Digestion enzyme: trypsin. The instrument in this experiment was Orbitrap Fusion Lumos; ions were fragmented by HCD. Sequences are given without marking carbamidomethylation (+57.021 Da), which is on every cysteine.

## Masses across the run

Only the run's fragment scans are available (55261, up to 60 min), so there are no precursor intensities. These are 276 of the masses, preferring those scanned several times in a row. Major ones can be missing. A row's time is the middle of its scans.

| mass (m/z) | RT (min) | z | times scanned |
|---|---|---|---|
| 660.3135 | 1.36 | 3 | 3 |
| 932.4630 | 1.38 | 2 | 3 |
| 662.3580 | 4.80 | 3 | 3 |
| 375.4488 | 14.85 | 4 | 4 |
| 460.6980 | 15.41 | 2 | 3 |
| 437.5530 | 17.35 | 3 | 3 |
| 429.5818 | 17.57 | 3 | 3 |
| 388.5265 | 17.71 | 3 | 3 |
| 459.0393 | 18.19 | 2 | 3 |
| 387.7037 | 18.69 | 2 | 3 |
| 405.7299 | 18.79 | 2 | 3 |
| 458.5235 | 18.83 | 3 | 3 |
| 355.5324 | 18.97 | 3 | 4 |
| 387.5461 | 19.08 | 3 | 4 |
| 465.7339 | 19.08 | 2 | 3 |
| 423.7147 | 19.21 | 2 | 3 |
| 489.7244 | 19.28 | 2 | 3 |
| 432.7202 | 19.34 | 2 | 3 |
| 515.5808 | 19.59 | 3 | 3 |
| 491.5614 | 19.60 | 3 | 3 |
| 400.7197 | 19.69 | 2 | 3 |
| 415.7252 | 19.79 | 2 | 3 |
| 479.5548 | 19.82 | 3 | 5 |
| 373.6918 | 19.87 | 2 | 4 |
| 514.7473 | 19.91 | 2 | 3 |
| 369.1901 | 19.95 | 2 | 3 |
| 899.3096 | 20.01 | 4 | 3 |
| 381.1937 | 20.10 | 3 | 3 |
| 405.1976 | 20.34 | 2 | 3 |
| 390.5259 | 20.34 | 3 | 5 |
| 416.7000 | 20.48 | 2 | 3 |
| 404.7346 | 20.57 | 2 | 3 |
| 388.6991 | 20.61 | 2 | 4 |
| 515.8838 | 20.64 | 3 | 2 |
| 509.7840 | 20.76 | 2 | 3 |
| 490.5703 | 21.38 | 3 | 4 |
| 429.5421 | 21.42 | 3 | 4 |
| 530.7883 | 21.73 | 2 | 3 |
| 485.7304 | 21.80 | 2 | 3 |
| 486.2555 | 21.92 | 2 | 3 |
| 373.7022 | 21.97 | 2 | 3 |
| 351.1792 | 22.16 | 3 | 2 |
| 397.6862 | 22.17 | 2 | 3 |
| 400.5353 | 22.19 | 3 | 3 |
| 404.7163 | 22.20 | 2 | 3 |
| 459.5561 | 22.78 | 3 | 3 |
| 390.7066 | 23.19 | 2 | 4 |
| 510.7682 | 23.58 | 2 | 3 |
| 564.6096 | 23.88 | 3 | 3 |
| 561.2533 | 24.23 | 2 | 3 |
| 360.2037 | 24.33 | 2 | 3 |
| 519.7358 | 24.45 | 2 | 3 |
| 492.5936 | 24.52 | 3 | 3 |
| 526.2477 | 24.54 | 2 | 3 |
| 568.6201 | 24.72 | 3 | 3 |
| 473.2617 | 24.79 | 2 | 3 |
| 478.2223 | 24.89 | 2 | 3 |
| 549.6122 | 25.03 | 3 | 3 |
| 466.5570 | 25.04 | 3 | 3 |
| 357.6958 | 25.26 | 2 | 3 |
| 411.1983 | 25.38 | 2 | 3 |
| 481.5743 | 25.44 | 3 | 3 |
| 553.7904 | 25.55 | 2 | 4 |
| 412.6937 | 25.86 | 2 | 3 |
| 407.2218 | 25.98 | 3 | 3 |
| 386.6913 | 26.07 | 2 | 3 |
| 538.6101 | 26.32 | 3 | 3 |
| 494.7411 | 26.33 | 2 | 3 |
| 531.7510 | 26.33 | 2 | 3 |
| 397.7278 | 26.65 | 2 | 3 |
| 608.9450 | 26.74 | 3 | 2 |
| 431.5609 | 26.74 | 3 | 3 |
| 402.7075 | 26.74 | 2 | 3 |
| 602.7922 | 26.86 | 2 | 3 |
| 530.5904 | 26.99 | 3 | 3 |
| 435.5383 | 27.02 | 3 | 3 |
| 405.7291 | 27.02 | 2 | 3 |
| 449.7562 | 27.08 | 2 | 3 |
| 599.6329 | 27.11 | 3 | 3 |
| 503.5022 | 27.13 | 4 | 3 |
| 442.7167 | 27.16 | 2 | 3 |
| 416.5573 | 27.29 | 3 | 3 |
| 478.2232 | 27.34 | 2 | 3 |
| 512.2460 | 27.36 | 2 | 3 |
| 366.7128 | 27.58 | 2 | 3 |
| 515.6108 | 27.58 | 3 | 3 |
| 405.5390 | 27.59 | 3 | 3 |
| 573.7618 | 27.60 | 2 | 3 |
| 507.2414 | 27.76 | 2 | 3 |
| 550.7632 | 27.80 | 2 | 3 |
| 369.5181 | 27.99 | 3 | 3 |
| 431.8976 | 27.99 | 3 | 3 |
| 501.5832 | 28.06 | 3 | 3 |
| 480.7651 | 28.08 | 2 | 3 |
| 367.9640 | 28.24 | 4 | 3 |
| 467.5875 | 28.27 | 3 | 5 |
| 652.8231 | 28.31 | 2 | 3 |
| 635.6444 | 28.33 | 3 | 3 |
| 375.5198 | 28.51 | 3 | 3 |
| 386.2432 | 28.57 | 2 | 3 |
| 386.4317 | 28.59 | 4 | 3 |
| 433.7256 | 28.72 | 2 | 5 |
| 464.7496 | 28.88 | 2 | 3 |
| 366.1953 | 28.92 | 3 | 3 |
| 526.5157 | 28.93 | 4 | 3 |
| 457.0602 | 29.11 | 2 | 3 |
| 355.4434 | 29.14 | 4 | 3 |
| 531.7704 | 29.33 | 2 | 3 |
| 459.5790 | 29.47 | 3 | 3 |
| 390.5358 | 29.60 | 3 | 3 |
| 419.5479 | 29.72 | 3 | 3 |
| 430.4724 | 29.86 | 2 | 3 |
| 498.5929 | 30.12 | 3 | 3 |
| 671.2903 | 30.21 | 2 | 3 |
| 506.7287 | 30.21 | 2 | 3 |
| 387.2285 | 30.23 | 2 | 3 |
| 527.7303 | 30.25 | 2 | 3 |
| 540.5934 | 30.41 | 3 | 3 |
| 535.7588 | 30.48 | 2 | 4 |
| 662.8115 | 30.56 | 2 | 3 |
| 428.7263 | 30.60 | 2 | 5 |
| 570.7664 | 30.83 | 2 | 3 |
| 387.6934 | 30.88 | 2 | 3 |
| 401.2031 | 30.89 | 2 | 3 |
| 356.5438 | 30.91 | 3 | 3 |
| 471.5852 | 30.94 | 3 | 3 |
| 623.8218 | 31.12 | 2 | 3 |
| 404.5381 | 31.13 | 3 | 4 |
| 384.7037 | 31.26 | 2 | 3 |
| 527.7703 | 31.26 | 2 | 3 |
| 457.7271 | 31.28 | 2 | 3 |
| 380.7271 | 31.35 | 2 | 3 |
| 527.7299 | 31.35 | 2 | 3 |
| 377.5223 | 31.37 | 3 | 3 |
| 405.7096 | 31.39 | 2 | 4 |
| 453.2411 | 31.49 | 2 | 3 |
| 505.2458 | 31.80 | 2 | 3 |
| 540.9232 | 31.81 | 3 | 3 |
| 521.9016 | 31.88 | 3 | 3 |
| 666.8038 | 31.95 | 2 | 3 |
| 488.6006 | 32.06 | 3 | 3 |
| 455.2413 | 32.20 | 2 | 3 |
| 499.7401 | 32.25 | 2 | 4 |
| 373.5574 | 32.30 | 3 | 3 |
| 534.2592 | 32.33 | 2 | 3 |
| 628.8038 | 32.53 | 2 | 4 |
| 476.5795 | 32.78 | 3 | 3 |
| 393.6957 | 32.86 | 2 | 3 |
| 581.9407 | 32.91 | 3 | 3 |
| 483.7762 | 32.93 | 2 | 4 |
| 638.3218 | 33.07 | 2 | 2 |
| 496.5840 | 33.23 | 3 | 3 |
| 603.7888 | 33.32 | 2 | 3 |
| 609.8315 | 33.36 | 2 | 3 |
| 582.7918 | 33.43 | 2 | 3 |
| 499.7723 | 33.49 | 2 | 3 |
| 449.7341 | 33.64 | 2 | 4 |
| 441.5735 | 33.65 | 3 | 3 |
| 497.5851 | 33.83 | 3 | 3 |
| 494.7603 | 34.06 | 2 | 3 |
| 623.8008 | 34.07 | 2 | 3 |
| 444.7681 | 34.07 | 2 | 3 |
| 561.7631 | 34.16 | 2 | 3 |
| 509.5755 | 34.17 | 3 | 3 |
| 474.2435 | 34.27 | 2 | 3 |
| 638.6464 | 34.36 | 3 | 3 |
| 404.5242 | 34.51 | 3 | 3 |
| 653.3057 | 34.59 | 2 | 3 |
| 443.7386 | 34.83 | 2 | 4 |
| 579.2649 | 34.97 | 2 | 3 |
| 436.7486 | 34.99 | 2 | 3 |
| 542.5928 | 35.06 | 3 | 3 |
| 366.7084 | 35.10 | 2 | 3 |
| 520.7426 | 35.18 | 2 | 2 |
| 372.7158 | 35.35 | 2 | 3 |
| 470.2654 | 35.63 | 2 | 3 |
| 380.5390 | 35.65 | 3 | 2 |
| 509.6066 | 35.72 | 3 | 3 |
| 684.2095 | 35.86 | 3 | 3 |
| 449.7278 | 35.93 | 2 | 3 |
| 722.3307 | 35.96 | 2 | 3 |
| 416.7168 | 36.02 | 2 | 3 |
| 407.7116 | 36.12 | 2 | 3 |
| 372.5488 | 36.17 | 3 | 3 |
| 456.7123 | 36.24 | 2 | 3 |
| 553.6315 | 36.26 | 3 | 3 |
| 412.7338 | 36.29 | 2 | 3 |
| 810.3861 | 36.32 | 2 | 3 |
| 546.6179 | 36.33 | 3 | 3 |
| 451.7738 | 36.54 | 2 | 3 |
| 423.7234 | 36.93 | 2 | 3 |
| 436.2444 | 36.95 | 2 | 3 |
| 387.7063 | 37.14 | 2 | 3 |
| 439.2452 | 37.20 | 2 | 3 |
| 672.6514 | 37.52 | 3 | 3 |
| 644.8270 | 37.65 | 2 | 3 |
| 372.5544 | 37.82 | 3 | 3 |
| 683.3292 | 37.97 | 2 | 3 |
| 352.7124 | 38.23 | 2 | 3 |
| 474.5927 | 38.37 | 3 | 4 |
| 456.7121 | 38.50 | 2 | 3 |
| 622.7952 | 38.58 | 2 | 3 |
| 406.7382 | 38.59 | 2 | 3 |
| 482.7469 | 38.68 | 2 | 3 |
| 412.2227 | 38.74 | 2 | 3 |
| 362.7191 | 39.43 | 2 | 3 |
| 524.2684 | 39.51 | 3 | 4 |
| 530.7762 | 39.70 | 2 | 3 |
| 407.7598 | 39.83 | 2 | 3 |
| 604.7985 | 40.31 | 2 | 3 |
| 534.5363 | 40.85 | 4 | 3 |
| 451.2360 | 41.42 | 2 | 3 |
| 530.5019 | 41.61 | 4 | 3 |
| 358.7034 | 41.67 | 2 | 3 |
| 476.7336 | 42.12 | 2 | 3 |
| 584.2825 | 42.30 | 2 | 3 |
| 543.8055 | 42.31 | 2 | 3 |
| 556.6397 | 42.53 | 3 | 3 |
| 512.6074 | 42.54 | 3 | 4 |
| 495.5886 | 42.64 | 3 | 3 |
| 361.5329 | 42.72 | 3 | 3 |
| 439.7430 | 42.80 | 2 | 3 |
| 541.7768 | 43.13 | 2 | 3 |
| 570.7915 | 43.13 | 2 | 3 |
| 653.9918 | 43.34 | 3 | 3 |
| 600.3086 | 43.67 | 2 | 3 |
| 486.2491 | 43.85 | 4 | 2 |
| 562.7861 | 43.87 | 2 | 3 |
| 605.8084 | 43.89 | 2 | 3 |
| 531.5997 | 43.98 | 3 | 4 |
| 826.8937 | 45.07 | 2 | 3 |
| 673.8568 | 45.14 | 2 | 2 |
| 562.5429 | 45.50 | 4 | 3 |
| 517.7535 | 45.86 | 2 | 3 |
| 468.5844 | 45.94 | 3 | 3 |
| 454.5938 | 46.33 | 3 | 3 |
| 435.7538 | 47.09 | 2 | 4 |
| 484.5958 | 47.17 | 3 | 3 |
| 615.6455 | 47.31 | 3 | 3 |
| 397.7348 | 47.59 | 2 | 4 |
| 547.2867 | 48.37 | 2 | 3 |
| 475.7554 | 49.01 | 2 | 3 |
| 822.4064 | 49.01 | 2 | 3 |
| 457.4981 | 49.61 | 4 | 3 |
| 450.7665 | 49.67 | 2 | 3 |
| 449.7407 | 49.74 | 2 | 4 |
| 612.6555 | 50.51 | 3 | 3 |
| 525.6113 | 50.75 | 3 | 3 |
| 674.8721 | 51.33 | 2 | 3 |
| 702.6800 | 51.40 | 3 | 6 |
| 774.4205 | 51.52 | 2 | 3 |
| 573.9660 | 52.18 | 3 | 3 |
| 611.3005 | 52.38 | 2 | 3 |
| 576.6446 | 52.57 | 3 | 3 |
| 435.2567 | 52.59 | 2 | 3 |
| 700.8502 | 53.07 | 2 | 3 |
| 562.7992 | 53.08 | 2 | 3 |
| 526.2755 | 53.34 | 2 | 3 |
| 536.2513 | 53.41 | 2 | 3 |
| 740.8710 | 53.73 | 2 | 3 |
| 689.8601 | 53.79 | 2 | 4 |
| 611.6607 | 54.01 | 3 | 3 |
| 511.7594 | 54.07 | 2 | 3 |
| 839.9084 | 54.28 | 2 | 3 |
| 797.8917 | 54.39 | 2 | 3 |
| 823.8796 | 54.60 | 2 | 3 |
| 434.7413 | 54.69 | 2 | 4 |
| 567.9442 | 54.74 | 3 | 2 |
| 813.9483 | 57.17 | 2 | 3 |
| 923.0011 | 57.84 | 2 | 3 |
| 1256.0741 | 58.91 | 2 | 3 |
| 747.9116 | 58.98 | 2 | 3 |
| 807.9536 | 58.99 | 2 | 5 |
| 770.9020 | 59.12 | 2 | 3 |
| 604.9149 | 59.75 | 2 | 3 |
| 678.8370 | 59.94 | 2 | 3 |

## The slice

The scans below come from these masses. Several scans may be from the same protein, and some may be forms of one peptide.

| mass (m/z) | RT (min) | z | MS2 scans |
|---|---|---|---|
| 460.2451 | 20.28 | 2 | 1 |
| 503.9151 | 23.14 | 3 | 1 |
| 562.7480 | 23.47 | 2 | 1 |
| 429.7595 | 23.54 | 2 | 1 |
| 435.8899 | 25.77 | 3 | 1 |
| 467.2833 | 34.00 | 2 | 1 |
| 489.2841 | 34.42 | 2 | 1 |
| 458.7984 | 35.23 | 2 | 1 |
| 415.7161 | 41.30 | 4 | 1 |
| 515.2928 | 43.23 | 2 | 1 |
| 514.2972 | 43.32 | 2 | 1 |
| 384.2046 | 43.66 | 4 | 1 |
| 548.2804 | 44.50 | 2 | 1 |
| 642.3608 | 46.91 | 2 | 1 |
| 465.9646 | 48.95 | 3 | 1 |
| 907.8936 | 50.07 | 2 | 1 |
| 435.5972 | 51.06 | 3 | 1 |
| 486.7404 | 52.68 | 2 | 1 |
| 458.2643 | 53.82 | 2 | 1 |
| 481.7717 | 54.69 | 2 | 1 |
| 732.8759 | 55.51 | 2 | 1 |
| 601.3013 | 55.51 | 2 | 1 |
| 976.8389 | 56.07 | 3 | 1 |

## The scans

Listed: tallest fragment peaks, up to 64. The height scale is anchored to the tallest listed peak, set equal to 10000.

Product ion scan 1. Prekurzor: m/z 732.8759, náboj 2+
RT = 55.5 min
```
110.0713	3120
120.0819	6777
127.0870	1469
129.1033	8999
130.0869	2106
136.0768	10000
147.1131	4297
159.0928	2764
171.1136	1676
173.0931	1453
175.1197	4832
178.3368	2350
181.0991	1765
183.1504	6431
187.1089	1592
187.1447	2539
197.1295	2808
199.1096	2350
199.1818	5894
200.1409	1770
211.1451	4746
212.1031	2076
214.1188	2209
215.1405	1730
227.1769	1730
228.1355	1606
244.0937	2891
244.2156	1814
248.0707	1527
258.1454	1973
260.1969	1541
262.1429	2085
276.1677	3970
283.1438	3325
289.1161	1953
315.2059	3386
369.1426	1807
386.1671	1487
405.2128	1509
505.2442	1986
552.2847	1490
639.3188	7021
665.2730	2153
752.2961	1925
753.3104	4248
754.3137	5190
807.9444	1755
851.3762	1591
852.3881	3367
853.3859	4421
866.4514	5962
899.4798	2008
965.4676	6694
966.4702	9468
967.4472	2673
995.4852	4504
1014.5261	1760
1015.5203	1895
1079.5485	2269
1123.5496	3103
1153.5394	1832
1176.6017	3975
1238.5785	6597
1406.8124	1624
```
Likeliest peptide: ILDQENISFETR
How sure: high, 99%
Fragment assignments: imm. F (120.08), y1 (175.12), a2 (199.18), b2 (227.18), y2 (276.17), y3 (405.21), y4 (552.28), y5 (639.32), y7 (866.45), y8 (995.49), y9 (1123.55), y10 (1238.58)

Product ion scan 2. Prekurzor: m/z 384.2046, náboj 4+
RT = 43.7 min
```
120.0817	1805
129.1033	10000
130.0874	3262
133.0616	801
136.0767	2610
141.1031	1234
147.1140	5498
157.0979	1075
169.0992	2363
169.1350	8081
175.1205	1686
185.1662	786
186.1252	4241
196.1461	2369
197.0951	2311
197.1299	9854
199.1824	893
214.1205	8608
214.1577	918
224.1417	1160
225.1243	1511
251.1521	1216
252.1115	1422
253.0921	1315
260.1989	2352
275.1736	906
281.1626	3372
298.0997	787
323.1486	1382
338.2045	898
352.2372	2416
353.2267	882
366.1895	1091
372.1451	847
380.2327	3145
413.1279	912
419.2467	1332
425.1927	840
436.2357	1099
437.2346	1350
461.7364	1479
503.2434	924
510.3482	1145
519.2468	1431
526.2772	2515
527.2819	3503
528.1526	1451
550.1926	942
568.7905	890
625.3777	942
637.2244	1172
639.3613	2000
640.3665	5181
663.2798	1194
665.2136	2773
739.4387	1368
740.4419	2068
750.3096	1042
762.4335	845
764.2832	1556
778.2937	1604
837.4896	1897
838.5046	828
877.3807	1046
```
Likeliest peptide: QLGVVDCHDHLIK
How sure: high, 99%
Fragment assignments: y1-18 (129.10), y1-17 (130.09), y1 (147.11), a2 (214.16), b2-18 (224.14), b2-17 (225.12), y2 (260.20), b3-18 (281.16), b4-18 (380.23), int DCH (413.13), y7^2 (461.74), int HDHL (503.24), y4 (510.35), y8^2 (519.25), int DCHD (528.15), y9^2 (568.79), y5 (625.38), y6 (762.43)

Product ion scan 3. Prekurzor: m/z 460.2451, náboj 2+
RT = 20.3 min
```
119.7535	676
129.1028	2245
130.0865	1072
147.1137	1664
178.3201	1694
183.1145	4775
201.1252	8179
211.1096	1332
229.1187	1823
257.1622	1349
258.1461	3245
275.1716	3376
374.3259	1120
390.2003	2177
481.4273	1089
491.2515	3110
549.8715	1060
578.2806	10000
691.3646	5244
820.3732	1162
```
Likeliest peptide: EVISTDQK
How sure: high, 99%
Fragment assignments: y1-18 (129.10), y1-17 (130.09), y1 (147.11), a2 (201.13), b2-18 (211.11), b2 (229.12), y2-18 (257.16), y2-17 (258.15), y2 (275.17), y3 (390.20), y4 (491.25), y5 (578.28), y6 (691.36)

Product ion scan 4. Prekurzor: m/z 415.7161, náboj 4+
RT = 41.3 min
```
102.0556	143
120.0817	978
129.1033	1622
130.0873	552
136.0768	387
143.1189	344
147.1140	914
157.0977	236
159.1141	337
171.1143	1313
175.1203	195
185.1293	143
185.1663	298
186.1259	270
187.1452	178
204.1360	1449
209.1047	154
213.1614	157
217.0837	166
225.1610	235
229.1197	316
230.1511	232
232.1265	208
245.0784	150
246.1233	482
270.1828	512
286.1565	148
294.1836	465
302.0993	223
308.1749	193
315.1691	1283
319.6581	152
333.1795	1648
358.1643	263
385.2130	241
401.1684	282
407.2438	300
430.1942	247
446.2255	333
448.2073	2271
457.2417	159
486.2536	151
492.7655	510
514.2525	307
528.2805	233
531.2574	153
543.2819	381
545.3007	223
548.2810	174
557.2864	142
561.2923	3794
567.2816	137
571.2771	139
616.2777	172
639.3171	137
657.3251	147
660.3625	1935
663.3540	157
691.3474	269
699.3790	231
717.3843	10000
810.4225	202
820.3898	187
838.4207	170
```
Likeliest peptide: TKTDTELREEYFK
How sure: fairly high, 90%
Fragment assignments: imm. E (102.06), imm. F (120.08), y1-18 (129.10), y1-17 (130.09), imm. Y (136.08), y1 (147.11), b3-18^2 (157.10), b2 (230.15), y2 (294.18), y5^2 (358.16), b4 (446.23), y3 (457.24), y7^2 (492.77), y8-18^2 (548.28), y8^2 (557.29)

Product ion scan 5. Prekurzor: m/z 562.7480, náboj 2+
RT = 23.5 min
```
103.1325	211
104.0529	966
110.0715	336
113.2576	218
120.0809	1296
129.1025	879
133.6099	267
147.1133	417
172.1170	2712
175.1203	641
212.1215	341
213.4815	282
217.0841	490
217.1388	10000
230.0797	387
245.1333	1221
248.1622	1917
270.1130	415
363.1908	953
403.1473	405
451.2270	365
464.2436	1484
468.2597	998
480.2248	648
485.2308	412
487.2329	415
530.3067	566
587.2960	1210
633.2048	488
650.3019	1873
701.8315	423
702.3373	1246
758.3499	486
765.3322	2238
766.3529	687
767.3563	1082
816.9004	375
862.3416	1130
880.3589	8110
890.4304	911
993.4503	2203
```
Likeliest peptide: MIDDGETDTK
How sure: high, 99%
Fragment assignments: imm. M (104.05), y1-18 (129.10), y1 (147.11), int TD (217.08), a2 (217.14), b2 (245.13), y2 (248.16), y3 (363.19), int DGET (403.15), y4 (464.24), y6 (650.30), y7 (765.33), y8-18 (862.34), y8 (880.36), y9 (993.45)

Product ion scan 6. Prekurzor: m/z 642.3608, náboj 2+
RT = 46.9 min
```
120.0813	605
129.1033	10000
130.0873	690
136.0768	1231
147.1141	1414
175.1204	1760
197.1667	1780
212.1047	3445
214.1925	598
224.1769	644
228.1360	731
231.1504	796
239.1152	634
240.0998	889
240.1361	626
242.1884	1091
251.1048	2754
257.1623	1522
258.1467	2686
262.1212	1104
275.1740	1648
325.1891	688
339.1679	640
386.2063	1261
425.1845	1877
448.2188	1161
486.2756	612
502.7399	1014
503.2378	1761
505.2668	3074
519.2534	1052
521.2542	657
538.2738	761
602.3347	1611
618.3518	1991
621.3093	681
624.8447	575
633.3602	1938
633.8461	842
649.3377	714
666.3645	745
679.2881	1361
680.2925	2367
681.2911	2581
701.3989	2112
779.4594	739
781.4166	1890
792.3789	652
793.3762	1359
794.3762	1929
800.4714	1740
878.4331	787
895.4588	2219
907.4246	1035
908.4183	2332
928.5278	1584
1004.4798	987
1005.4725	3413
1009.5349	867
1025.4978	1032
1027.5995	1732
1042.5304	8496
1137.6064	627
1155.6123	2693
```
Likeliest peptide: KIFNYLTEQK
How sure: high, 99%
Fragment assignments: imm. F (120.08), y1-18 (129.10), y1-17 (130.09), imm. Y (136.08), y1 (147.11), a2 (214.19), b2-18 (224.18), b2 (242.19), y2-18 (257.16), y2-17 (258.15), y2 (275.17), y3-18 (386.21), int FNY (425.18), b4-17 (486.28), y4 (505.27), int IFNY (538.27), y5 (618.35), p-18^2 (633.36), p-17^2 (633.85), b5-17 (649.34), b5 (666.36), b6 (779.46), y6 (781.42), y7-17 (878.43), y7 (895.46), y8-17 (1025.50), y8 (1042.53), b9 (1137.61), y9 (1155.61)
Another precursor seems to contribute: DYPNICAGTDR [z=2] - y1 (175.12), y4 (448.22), y5 (519.25), y6 (679.29), y7 (792.38)

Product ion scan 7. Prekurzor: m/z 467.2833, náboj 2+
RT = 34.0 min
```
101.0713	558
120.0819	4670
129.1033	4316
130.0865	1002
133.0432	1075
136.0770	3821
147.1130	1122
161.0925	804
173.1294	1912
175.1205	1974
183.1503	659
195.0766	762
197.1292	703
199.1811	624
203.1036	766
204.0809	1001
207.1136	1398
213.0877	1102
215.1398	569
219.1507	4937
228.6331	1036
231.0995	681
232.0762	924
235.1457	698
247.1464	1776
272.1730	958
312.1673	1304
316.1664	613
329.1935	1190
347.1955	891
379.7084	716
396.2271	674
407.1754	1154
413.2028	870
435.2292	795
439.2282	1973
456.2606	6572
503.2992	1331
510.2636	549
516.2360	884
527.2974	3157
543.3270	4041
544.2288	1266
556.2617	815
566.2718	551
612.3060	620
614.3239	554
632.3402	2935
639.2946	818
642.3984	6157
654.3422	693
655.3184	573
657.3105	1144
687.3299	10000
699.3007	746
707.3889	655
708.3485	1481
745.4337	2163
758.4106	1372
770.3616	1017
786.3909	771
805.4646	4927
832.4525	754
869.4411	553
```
Likeliest peptide: KYVTLPGR
How sure: high, 98%
Fragment assignments: imm. Y (136.08), y1 (175.12), y3-17 (312.17), y3 (329.19), y5 (543.33), y6 (642.40), y7 (805.46)
Another precursor seems to contribute: FVCAPPSR [z=2] - b2 (247.15), b3 (407.18), y4 (456.26), y5 (527.30), y6 (687.33)

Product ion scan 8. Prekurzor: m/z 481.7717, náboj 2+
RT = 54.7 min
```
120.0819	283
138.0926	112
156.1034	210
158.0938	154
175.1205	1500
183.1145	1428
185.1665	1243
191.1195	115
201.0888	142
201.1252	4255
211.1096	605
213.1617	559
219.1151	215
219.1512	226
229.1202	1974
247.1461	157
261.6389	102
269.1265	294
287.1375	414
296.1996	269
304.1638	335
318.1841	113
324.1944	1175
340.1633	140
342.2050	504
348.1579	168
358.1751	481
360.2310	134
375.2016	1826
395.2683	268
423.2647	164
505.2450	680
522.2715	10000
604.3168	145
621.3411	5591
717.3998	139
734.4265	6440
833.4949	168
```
Likeliest peptide: EVLVFAER
How sure: high, 99%
Fragment assignments: imm. F (120.08), y1-17 (158.09), y1 (175.12), int VL-28 (185.17), int FA-28 (191.12), int AE (201.09), a2 (201.13), b2-18 (211.11), int VL (213.16), int FA (219.12), int VF-28 (219.15), b2 (229.12), int VF (247.15), y4^2 (261.64), y2-17 (287.14), y2 (304.16), int VFA (318.18), b3-18 (324.19), b3 (342.21), int FAE (348.16), y3-17 (358.18), int LVF (360.23), y3 (375.20), b4-18 (423.26), y4-17 (505.25), y4 (522.27), y5-17 (604.32), y5 (621.34), y6-17 (717.40), y6 (734.43), y7 (833.49)

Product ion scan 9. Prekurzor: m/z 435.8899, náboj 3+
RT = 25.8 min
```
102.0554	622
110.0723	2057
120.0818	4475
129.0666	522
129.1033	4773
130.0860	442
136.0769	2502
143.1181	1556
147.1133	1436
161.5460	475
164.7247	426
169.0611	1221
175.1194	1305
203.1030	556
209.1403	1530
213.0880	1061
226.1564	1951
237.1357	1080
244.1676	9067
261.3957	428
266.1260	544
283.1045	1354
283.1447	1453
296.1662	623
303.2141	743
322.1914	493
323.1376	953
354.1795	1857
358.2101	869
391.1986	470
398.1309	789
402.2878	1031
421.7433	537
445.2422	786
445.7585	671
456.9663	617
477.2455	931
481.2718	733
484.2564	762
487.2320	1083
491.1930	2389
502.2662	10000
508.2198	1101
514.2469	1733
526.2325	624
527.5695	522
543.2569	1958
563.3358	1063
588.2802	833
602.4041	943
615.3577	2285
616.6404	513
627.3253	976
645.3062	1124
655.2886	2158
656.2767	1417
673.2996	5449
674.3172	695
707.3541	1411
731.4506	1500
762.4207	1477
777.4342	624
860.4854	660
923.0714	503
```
Likeliest peptide: EGNDKFLGSNPK
How sure: high, 99%
Fragment assignments: a1 (102.06), imm. F (120.08), y1-18 (129.10), y1-17 (130.09), y1 (147.11), b2-18 (169.06), y2-18 (226.16), y2 (244.17), b3-18 (283.10), y3 (358.21), int DKF (391.20), b4-18 (398.13), y4 (445.24), y8^2 (445.76), y5-18 (484.26), y5 (502.27), b5-18 (526.23), y6 (615.36), b6-18 (673.30), y7 (762.42)

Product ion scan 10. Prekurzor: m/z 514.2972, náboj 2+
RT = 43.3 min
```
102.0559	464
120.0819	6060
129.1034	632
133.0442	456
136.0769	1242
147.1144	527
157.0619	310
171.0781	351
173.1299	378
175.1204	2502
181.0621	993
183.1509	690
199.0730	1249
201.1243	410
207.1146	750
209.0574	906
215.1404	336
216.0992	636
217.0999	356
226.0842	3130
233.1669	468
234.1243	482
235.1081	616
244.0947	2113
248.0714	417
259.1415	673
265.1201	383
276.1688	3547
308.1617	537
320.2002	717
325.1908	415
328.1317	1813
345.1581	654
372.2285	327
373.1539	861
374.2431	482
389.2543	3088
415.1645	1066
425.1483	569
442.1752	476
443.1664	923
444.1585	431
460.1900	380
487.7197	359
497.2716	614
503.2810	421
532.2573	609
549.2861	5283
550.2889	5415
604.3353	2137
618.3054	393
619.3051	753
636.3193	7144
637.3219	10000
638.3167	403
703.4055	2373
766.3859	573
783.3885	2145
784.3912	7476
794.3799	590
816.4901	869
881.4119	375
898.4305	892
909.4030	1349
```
Likeliest peptide: NPIVTENLK
How sure: high, 99%
Fragment assignments: imm. E (102.06), y1-18 (129.10), y1 (147.11), b3-17 (308.16), b3 (325.19), y3 (374.24), y5 (604.34), b6-17 (637.32), y6 (703.41), y7 (816.49)
Another precursor seems to contribute: ENFSCLTR [z=2] - y1 (175.12), b2 (244.09), y2 (276.17), y3 (389.25), y4 (549.29), y5 (636.32), y6 (783.39)

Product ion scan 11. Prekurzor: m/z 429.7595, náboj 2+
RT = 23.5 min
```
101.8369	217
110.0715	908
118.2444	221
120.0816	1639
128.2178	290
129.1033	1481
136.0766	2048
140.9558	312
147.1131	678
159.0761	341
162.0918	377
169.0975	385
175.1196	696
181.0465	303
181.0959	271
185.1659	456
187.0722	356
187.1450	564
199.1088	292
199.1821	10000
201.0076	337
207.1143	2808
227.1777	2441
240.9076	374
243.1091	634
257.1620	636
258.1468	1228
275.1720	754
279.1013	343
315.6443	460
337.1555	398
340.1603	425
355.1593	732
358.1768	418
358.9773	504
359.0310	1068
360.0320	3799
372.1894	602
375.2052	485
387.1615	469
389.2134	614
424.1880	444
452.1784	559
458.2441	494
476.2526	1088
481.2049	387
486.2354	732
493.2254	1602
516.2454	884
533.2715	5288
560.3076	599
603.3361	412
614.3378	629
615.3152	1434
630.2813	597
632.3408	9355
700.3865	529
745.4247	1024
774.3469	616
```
Likeliest peptide: LIVGSNQK
How sure: high, 99%
Fragment assignments: y1-18 (129.10), y1 (147.11), a2 (199.18), b2 (227.18), int NQ (243.11), y2-18 (257.16), y2-17 (258.15), y2 (275.17), int VGSN (358.18), y3-17 (372.19), y3 (389.21), y4-18 (458.24), y4 (476.25), y5-17 (516.25), y5 (533.27), y6-18 (614.34), y6-17 (615.32), y6 (632.34), y7 (745.42)

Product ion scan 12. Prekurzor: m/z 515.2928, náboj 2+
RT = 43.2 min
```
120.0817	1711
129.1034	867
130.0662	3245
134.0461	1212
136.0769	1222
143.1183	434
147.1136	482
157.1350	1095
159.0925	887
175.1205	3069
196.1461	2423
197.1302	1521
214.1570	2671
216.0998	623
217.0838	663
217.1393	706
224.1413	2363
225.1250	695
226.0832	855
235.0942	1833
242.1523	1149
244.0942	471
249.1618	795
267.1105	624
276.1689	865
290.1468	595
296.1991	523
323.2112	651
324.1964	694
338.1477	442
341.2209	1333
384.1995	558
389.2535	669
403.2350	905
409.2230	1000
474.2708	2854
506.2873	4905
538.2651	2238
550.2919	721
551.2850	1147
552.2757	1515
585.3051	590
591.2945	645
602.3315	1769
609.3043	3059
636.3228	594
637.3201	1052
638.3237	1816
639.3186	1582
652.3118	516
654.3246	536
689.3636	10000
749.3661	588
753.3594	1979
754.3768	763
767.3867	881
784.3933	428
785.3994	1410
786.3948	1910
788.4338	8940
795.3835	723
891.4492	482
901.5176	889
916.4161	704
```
Likeliest peptide: QLVSQALDR
How sure: high, 99%
Fragment assignments: y1 (175.12), a2 (214.16), int SQ (216.10), b2-18 (224.14), b2-17 (225.13), b2 (242.15), y2 (290.15), b3-18 (323.21), b3-17 (324.20), b3 (341.22), y3 (403.24), y4 (474.27), p-18^2 (506.29), y5-17 (585.31), y5 (602.33), y6 (689.36), y7 (788.43), y8 (901.52)

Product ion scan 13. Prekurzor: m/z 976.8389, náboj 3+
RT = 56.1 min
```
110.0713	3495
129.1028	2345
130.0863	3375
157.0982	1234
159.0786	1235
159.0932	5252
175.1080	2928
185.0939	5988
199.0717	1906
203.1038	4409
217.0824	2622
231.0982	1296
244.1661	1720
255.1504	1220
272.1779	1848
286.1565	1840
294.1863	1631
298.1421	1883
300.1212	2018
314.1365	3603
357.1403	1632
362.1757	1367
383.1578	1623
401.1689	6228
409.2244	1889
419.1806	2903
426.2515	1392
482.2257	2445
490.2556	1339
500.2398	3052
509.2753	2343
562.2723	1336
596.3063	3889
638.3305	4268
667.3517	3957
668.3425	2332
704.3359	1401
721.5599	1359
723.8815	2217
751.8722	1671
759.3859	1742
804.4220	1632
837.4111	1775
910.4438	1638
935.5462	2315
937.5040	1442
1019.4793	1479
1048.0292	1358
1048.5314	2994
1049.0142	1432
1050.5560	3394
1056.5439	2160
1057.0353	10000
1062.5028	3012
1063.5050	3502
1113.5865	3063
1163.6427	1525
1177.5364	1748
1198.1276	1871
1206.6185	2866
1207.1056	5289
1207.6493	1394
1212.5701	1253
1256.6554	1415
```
Likeliest peptide: TTESVWIPTARPDALIN(+0.98)GSNHASSQFK
How sure: medium, 80%
Other possibilities: anything else (very low, 20%)
Fragment assignments: imm. H (110.07), y1-18 (129.10), y1-17 (130.09), imm. W (159.09), a2 (175.11), b2-18 (185.09), b2 (203.10), y2 (294.19), b3-18 (314.14), b4-18 (401.17), b4 (419.18), int PTAR (426.25), b5-18 (500.24), y4 (509.28), y5 (596.31), int PTARPD (638.33), y6 (667.35), b6 (704.34), y7 (804.42), y20-17^2 (1048.03), y20-17^2 M+1 (1048.53), y20^2 (1056.54), y10 (1062.50), y10 M+1 (1063.51), y11 (1177.54)

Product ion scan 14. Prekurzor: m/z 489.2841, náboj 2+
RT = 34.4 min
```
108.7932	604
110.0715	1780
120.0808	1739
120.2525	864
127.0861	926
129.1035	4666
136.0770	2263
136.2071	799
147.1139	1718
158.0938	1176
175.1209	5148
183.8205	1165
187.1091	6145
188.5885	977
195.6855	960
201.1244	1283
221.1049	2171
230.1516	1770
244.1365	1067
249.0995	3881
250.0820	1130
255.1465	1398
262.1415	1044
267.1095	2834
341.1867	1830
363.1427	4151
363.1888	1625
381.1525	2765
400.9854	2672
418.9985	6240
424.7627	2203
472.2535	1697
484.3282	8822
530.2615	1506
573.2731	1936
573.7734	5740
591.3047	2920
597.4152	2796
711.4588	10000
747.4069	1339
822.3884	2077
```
Likeliest peptide: EHNIPIVR
How sure: high, 98%
Fragment assignments: imm. H (110.07), y1-17 (158.09), y1 (175.12), b2-18 (249.10), b2 (267.11), b3-18 (363.14), b3 (381.15), y7^2 (424.76), y4 (484.33), y5 (597.42), y6 (711.46)

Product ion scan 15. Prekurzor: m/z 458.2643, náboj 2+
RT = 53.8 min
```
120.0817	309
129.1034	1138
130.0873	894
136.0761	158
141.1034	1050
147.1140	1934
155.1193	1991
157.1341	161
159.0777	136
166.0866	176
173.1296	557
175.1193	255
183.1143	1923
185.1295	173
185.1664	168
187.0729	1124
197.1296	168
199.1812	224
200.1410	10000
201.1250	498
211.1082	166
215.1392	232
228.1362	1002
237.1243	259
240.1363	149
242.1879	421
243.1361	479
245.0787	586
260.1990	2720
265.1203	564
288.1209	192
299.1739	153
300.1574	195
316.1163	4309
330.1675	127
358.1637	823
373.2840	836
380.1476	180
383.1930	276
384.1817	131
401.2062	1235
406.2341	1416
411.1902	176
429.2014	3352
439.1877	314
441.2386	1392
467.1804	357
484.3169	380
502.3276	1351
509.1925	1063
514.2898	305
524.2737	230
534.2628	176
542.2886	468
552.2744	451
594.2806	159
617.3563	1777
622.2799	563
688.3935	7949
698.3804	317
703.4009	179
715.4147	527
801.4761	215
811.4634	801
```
Likeliest peptide: NIADEIIK
How sure: high, 99%
Fragment assignments: y1-18 (129.10), y1-17 (130.09), y1 (147.11), int IA-28 (157.13), int AD-28 (159.08), int IA (185.13), int AD (187.07), a2 (200.14), b2-17 (211.11), int EI-28 (215.14), b2 (228.14), y2-18 (242.19), int EI (243.14), int DE (245.08), y2 (260.20), b3 (299.17), int IAD (300.16), int ADE (316.12), int DEI (358.16), y3 (373.28), int IADE (429.20), y4-18 (484.32), y4 (502.33), y5 (617.36), y6 (688.39), y7 (801.48)

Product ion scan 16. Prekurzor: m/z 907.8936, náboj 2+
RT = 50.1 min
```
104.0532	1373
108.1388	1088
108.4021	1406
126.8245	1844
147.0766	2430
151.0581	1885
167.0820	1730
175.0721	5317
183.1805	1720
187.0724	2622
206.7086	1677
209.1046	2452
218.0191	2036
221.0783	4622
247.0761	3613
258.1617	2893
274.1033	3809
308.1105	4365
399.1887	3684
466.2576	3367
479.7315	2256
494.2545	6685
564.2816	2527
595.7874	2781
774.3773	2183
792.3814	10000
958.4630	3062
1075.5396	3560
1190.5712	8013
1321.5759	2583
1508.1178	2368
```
Likeliest peptide: WVAHPSNPSVDMGESSD
How sure: fairly high, 90%
Fragment assignments: imm. M (104.05), int SS-28 (147.08), int SS (175.07), int GE (187.07), int AH (209.10), y2 (221.08), int DM (247.08), a2 (258.16), int GES (274.10), y3 (308.11), int PSVD (399.19), a4 (466.26), b9-18^2 (479.73), b4 (494.25), b11^2 (595.79), b7-18 (774.38), b7 (792.38), b9-18 (958.46), b10 (1075.54), b11 (1190.57)

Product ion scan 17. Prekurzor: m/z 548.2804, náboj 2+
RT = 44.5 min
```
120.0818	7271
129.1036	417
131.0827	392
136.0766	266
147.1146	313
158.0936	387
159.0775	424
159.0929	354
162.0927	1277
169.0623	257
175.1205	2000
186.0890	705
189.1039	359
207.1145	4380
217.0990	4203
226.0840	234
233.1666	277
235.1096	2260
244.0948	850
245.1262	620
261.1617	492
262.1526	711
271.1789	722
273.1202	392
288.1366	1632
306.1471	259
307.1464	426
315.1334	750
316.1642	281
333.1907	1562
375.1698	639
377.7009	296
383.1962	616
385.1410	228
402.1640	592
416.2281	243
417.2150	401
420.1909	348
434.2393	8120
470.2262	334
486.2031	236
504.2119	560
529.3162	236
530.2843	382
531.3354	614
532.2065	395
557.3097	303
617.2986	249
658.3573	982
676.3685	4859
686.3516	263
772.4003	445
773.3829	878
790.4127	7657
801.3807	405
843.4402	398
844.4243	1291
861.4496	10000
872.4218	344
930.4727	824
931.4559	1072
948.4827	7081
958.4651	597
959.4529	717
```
Likeliest peptide: FSANEITASR
How sure: high, 99%
Fragment assignments: imm. F (120.08), int SA-28 (131.08), y1-17 (158.09), int SA (159.08), y1 (175.12), int AN (186.09), a2 (207.11), b2-18 (217.10), int NE-18 (226.08), b2 (235.11), int NE (244.09), y2-17 (245.13), y2 (262.15), int SAN (273.12), b3-18 (288.14), b3 (306.15), int ANE (315.13), y3-17 (316.16), y3 (333.19), int SANE (402.16), y4-18 (416.23), y4-17 (417.22), b4 (420.19), y4 (434.24), y5-18 (529.32), b5-17 (532.21), y6-18 (658.36), y6 (676.37), y7-18 (772.40), y7-17 (773.38), y7 (790.41), y8-18 (843.44), y8-17 (844.42), y8 (861.45), y9-18 (930.47), y9-17 (931.46), y9 (948.48)

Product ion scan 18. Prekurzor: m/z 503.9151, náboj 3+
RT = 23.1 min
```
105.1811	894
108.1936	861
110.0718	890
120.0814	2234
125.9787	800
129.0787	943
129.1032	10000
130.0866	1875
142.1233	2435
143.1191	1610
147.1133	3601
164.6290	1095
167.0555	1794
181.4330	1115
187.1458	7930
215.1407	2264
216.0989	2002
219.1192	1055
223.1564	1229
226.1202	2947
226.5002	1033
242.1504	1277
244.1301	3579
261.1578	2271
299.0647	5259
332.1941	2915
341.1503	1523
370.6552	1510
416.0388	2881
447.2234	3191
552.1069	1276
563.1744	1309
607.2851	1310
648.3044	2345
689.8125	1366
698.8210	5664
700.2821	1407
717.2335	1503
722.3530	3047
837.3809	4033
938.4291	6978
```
Likeliest peptide: ITNDKTDFQDANK
How sure: high, 99%
Fragment assignments: imm. F (120.08), y1-18 (129.10), y1-17 (130.09), y1 (147.11), a2 (187.15), b2 (215.14), int TN (216.10), y2-17 (244.13), y2 (261.16), y3 (332.19), y4 (447.22), y11^2 (648.30), y12^2 (698.82), y6 (722.35), y7 (837.38), y8 (938.43)

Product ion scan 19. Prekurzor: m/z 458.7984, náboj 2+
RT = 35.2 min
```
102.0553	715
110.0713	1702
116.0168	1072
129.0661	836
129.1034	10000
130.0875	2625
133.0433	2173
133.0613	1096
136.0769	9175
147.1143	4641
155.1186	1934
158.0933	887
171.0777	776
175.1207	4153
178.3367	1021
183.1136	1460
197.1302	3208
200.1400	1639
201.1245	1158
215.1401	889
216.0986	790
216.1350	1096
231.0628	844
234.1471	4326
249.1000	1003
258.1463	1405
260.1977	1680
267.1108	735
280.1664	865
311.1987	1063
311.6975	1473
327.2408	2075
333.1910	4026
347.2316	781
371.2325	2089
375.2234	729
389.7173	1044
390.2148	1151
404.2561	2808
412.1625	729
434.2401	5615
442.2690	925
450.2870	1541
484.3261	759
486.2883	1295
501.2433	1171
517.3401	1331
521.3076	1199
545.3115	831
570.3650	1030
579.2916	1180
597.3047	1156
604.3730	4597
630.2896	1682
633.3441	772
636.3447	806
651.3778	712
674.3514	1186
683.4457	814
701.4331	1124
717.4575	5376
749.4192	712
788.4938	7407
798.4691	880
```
Likeliest peptide: KAISLGISK
How sure: high, 99%
Fragment assignments: y1-18 (129.10), y1-17 (130.09), y1 (147.11), b2-17 (183.11), b2 (200.14), y2-18 (216.14), y2 (234.15), int SLG (258.15), y3 (347.23), int ISLG (371.23), y4 (404.26), p-17^2 (450.29), y5 (517.34), b6 (570.37), y6 (604.37), b7 (683.45), y7 (717.46), y8 (788.49)

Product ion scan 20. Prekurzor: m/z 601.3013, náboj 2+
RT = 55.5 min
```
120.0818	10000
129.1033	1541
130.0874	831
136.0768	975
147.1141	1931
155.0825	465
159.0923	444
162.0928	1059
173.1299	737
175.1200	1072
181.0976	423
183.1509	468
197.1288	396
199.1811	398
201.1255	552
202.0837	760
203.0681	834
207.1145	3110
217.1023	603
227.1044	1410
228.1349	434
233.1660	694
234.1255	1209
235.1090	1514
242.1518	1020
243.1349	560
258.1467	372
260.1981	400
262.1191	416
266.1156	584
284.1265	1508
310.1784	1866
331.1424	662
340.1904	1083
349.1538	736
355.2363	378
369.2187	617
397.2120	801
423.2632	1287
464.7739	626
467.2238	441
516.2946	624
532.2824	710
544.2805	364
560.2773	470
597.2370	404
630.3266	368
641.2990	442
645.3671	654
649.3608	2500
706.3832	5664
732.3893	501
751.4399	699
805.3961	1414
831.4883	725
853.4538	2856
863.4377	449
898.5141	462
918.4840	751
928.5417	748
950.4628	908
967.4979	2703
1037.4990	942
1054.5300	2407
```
Likeliest peptide: FSNFGPELYK
How sure: high, 99%
Fragment assignments: imm. F (120.08), y1-18 (129.10), y1-17 (130.09), imm. Y (136.08), y1 (147.11), int GP (155.08), int SN (202.08), a2 (207.11), int PE (227.10), int NF-28 (234.13), b2 (235.11), int EL (243.13), int NF (262.12), int GPE-18 (266.12), int GPE (284.13), y2 (310.18), b3-18 (331.14), int PEL (340.19), b3 (349.15), int GPEL (397.21), y3 (423.26), y5 (649.36), y6 (706.38), y7 (853.45), y8-17 (950.46), y8 (967.50), y9-17 (1037.50), y9 (1054.53)

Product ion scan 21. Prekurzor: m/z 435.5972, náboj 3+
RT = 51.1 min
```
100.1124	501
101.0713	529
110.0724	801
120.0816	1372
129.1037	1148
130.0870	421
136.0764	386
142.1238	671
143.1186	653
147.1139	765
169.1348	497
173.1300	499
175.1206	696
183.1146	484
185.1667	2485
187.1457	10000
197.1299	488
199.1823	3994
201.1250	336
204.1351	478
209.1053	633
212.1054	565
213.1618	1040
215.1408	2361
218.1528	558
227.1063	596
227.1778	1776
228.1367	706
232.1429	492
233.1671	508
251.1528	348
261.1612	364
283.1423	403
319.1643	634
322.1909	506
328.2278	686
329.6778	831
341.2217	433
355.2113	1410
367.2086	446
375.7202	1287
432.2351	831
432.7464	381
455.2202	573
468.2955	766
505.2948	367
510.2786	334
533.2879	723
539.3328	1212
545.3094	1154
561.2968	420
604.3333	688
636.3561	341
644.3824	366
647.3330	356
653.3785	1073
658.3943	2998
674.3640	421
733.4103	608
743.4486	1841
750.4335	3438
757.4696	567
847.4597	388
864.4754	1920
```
Likeliest peptide: TIIINPNALHAK
How sure: high, 99%
Fragment assignments: imm. H (110.07), y1-18 (129.10), y1-17 (130.09), y1 (147.11), a2 (187.15), b2-18 (197.13), int II-28 (199.18), y2-17 (201.13), int HA (209.11), int NP (212.11), b2 (215.14), y2 (218.15), int II (227.18), int IN (228.14), int LH (251.15), int PNA (283.14), int ALH (322.19), b3 (328.23), int IIN (341.22), y3 (355.21), y7-17^2 (367.21), y7^2 (375.72), y8^2 (432.75), y4 (468.30), int PNALH (533.29), y5 (539.33), y6-17 (636.36), y6 (653.38), y7-17 (733.41), y7 (750.43), y8 (864.48)

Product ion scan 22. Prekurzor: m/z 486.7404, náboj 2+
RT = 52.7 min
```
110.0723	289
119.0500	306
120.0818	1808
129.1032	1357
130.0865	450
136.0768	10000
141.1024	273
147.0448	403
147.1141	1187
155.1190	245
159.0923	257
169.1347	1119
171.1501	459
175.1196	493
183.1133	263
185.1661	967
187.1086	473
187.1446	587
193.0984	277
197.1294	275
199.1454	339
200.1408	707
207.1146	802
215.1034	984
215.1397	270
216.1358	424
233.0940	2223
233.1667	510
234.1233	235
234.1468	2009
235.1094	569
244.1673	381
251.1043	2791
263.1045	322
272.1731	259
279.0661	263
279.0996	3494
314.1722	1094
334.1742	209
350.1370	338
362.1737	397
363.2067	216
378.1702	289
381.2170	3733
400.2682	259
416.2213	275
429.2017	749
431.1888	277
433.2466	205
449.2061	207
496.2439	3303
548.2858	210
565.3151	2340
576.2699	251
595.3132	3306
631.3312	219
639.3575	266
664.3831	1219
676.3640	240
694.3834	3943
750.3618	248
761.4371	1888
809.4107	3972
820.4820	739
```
Likeliest peptide: YDVVDFSK
How sure: high, 99%
Fragment assignments: imm. F (120.08), y1-18 (129.10), y1-17 (130.09), imm. Y (136.08), y1 (147.11), int VV-28 (171.15), int DV-28 (187.11), int VV (199.15), int FS-28 (207.11), int DV (215.10), y2-18 (216.14), y2 (234.15), int FS (235.11), a2 (251.10), int DF (263.10), b2 (279.10), int DVV (314.17), int DFS (350.14), int VDF (362.17), y3-18 (363.21), b3 (378.17), y3 (381.22), int DVVD (429.20), int VDFS (449.21), y4 (496.24), y5 (595.31), y6 (694.38), y7 (809.41)

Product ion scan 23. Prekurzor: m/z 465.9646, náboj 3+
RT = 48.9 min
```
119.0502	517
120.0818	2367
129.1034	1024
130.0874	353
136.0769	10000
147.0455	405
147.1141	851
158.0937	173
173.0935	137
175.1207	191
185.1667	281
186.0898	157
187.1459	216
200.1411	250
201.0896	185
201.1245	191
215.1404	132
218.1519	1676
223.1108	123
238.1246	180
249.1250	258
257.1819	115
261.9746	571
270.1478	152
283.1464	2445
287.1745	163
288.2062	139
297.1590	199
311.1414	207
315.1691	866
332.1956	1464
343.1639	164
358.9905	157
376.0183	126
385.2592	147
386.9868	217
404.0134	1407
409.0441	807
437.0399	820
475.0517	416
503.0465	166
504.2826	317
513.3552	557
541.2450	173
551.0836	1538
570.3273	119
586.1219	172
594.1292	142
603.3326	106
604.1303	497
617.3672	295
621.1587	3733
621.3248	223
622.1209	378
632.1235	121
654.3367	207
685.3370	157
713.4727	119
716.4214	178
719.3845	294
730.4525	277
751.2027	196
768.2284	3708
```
Likeliest peptide: KVNDILTVPLRK
How sure: fairly high, 90%
Fragment assignments: y1-18 (129.10), y1-17 (130.09), y1 (147.11), y3-17^2 (200.14), y4^2 (257.18), y4 (513.36), b5 (570.33), y6 (713.47)

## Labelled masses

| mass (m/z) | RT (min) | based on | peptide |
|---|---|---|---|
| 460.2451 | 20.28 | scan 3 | EVISTDQK |
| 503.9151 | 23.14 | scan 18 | ITNDKTDFQDANK |
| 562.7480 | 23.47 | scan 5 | MIDDGETDTK |
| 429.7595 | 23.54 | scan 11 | LIVGSNQK |
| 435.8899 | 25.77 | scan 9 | EGNDKFLGSNPK |
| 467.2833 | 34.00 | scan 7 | KYVTLPGR |
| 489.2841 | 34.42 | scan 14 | EHNIPIVR |
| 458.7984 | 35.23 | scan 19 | KAISLGISK |
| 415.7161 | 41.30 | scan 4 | TKTDTELREEYFK |
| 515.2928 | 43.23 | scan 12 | QLVSQALDR |
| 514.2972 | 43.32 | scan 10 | NPIVTENLK |
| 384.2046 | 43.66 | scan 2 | QLGVVDCHDHLIK |
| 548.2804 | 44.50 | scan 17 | FSANEITASR |
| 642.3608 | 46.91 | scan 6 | KIFNYLTEQK |
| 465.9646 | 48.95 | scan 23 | KVNDILTVPLRK |
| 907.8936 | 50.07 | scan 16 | WVAHPSNPSVDMGESSD |
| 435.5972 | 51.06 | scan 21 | TIIINPNALHAK |
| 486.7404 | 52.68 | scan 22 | YDVVDFSK |
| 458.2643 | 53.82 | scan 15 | NIADEIIK |
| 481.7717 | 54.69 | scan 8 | EVLVFAER |
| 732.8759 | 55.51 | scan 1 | ILDQENISFETR |
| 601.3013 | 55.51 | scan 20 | FSNFGPELYK |
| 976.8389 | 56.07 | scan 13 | TTESVWIPTARPDALIN(+0.98)GSNHASSQFK (uncertain) |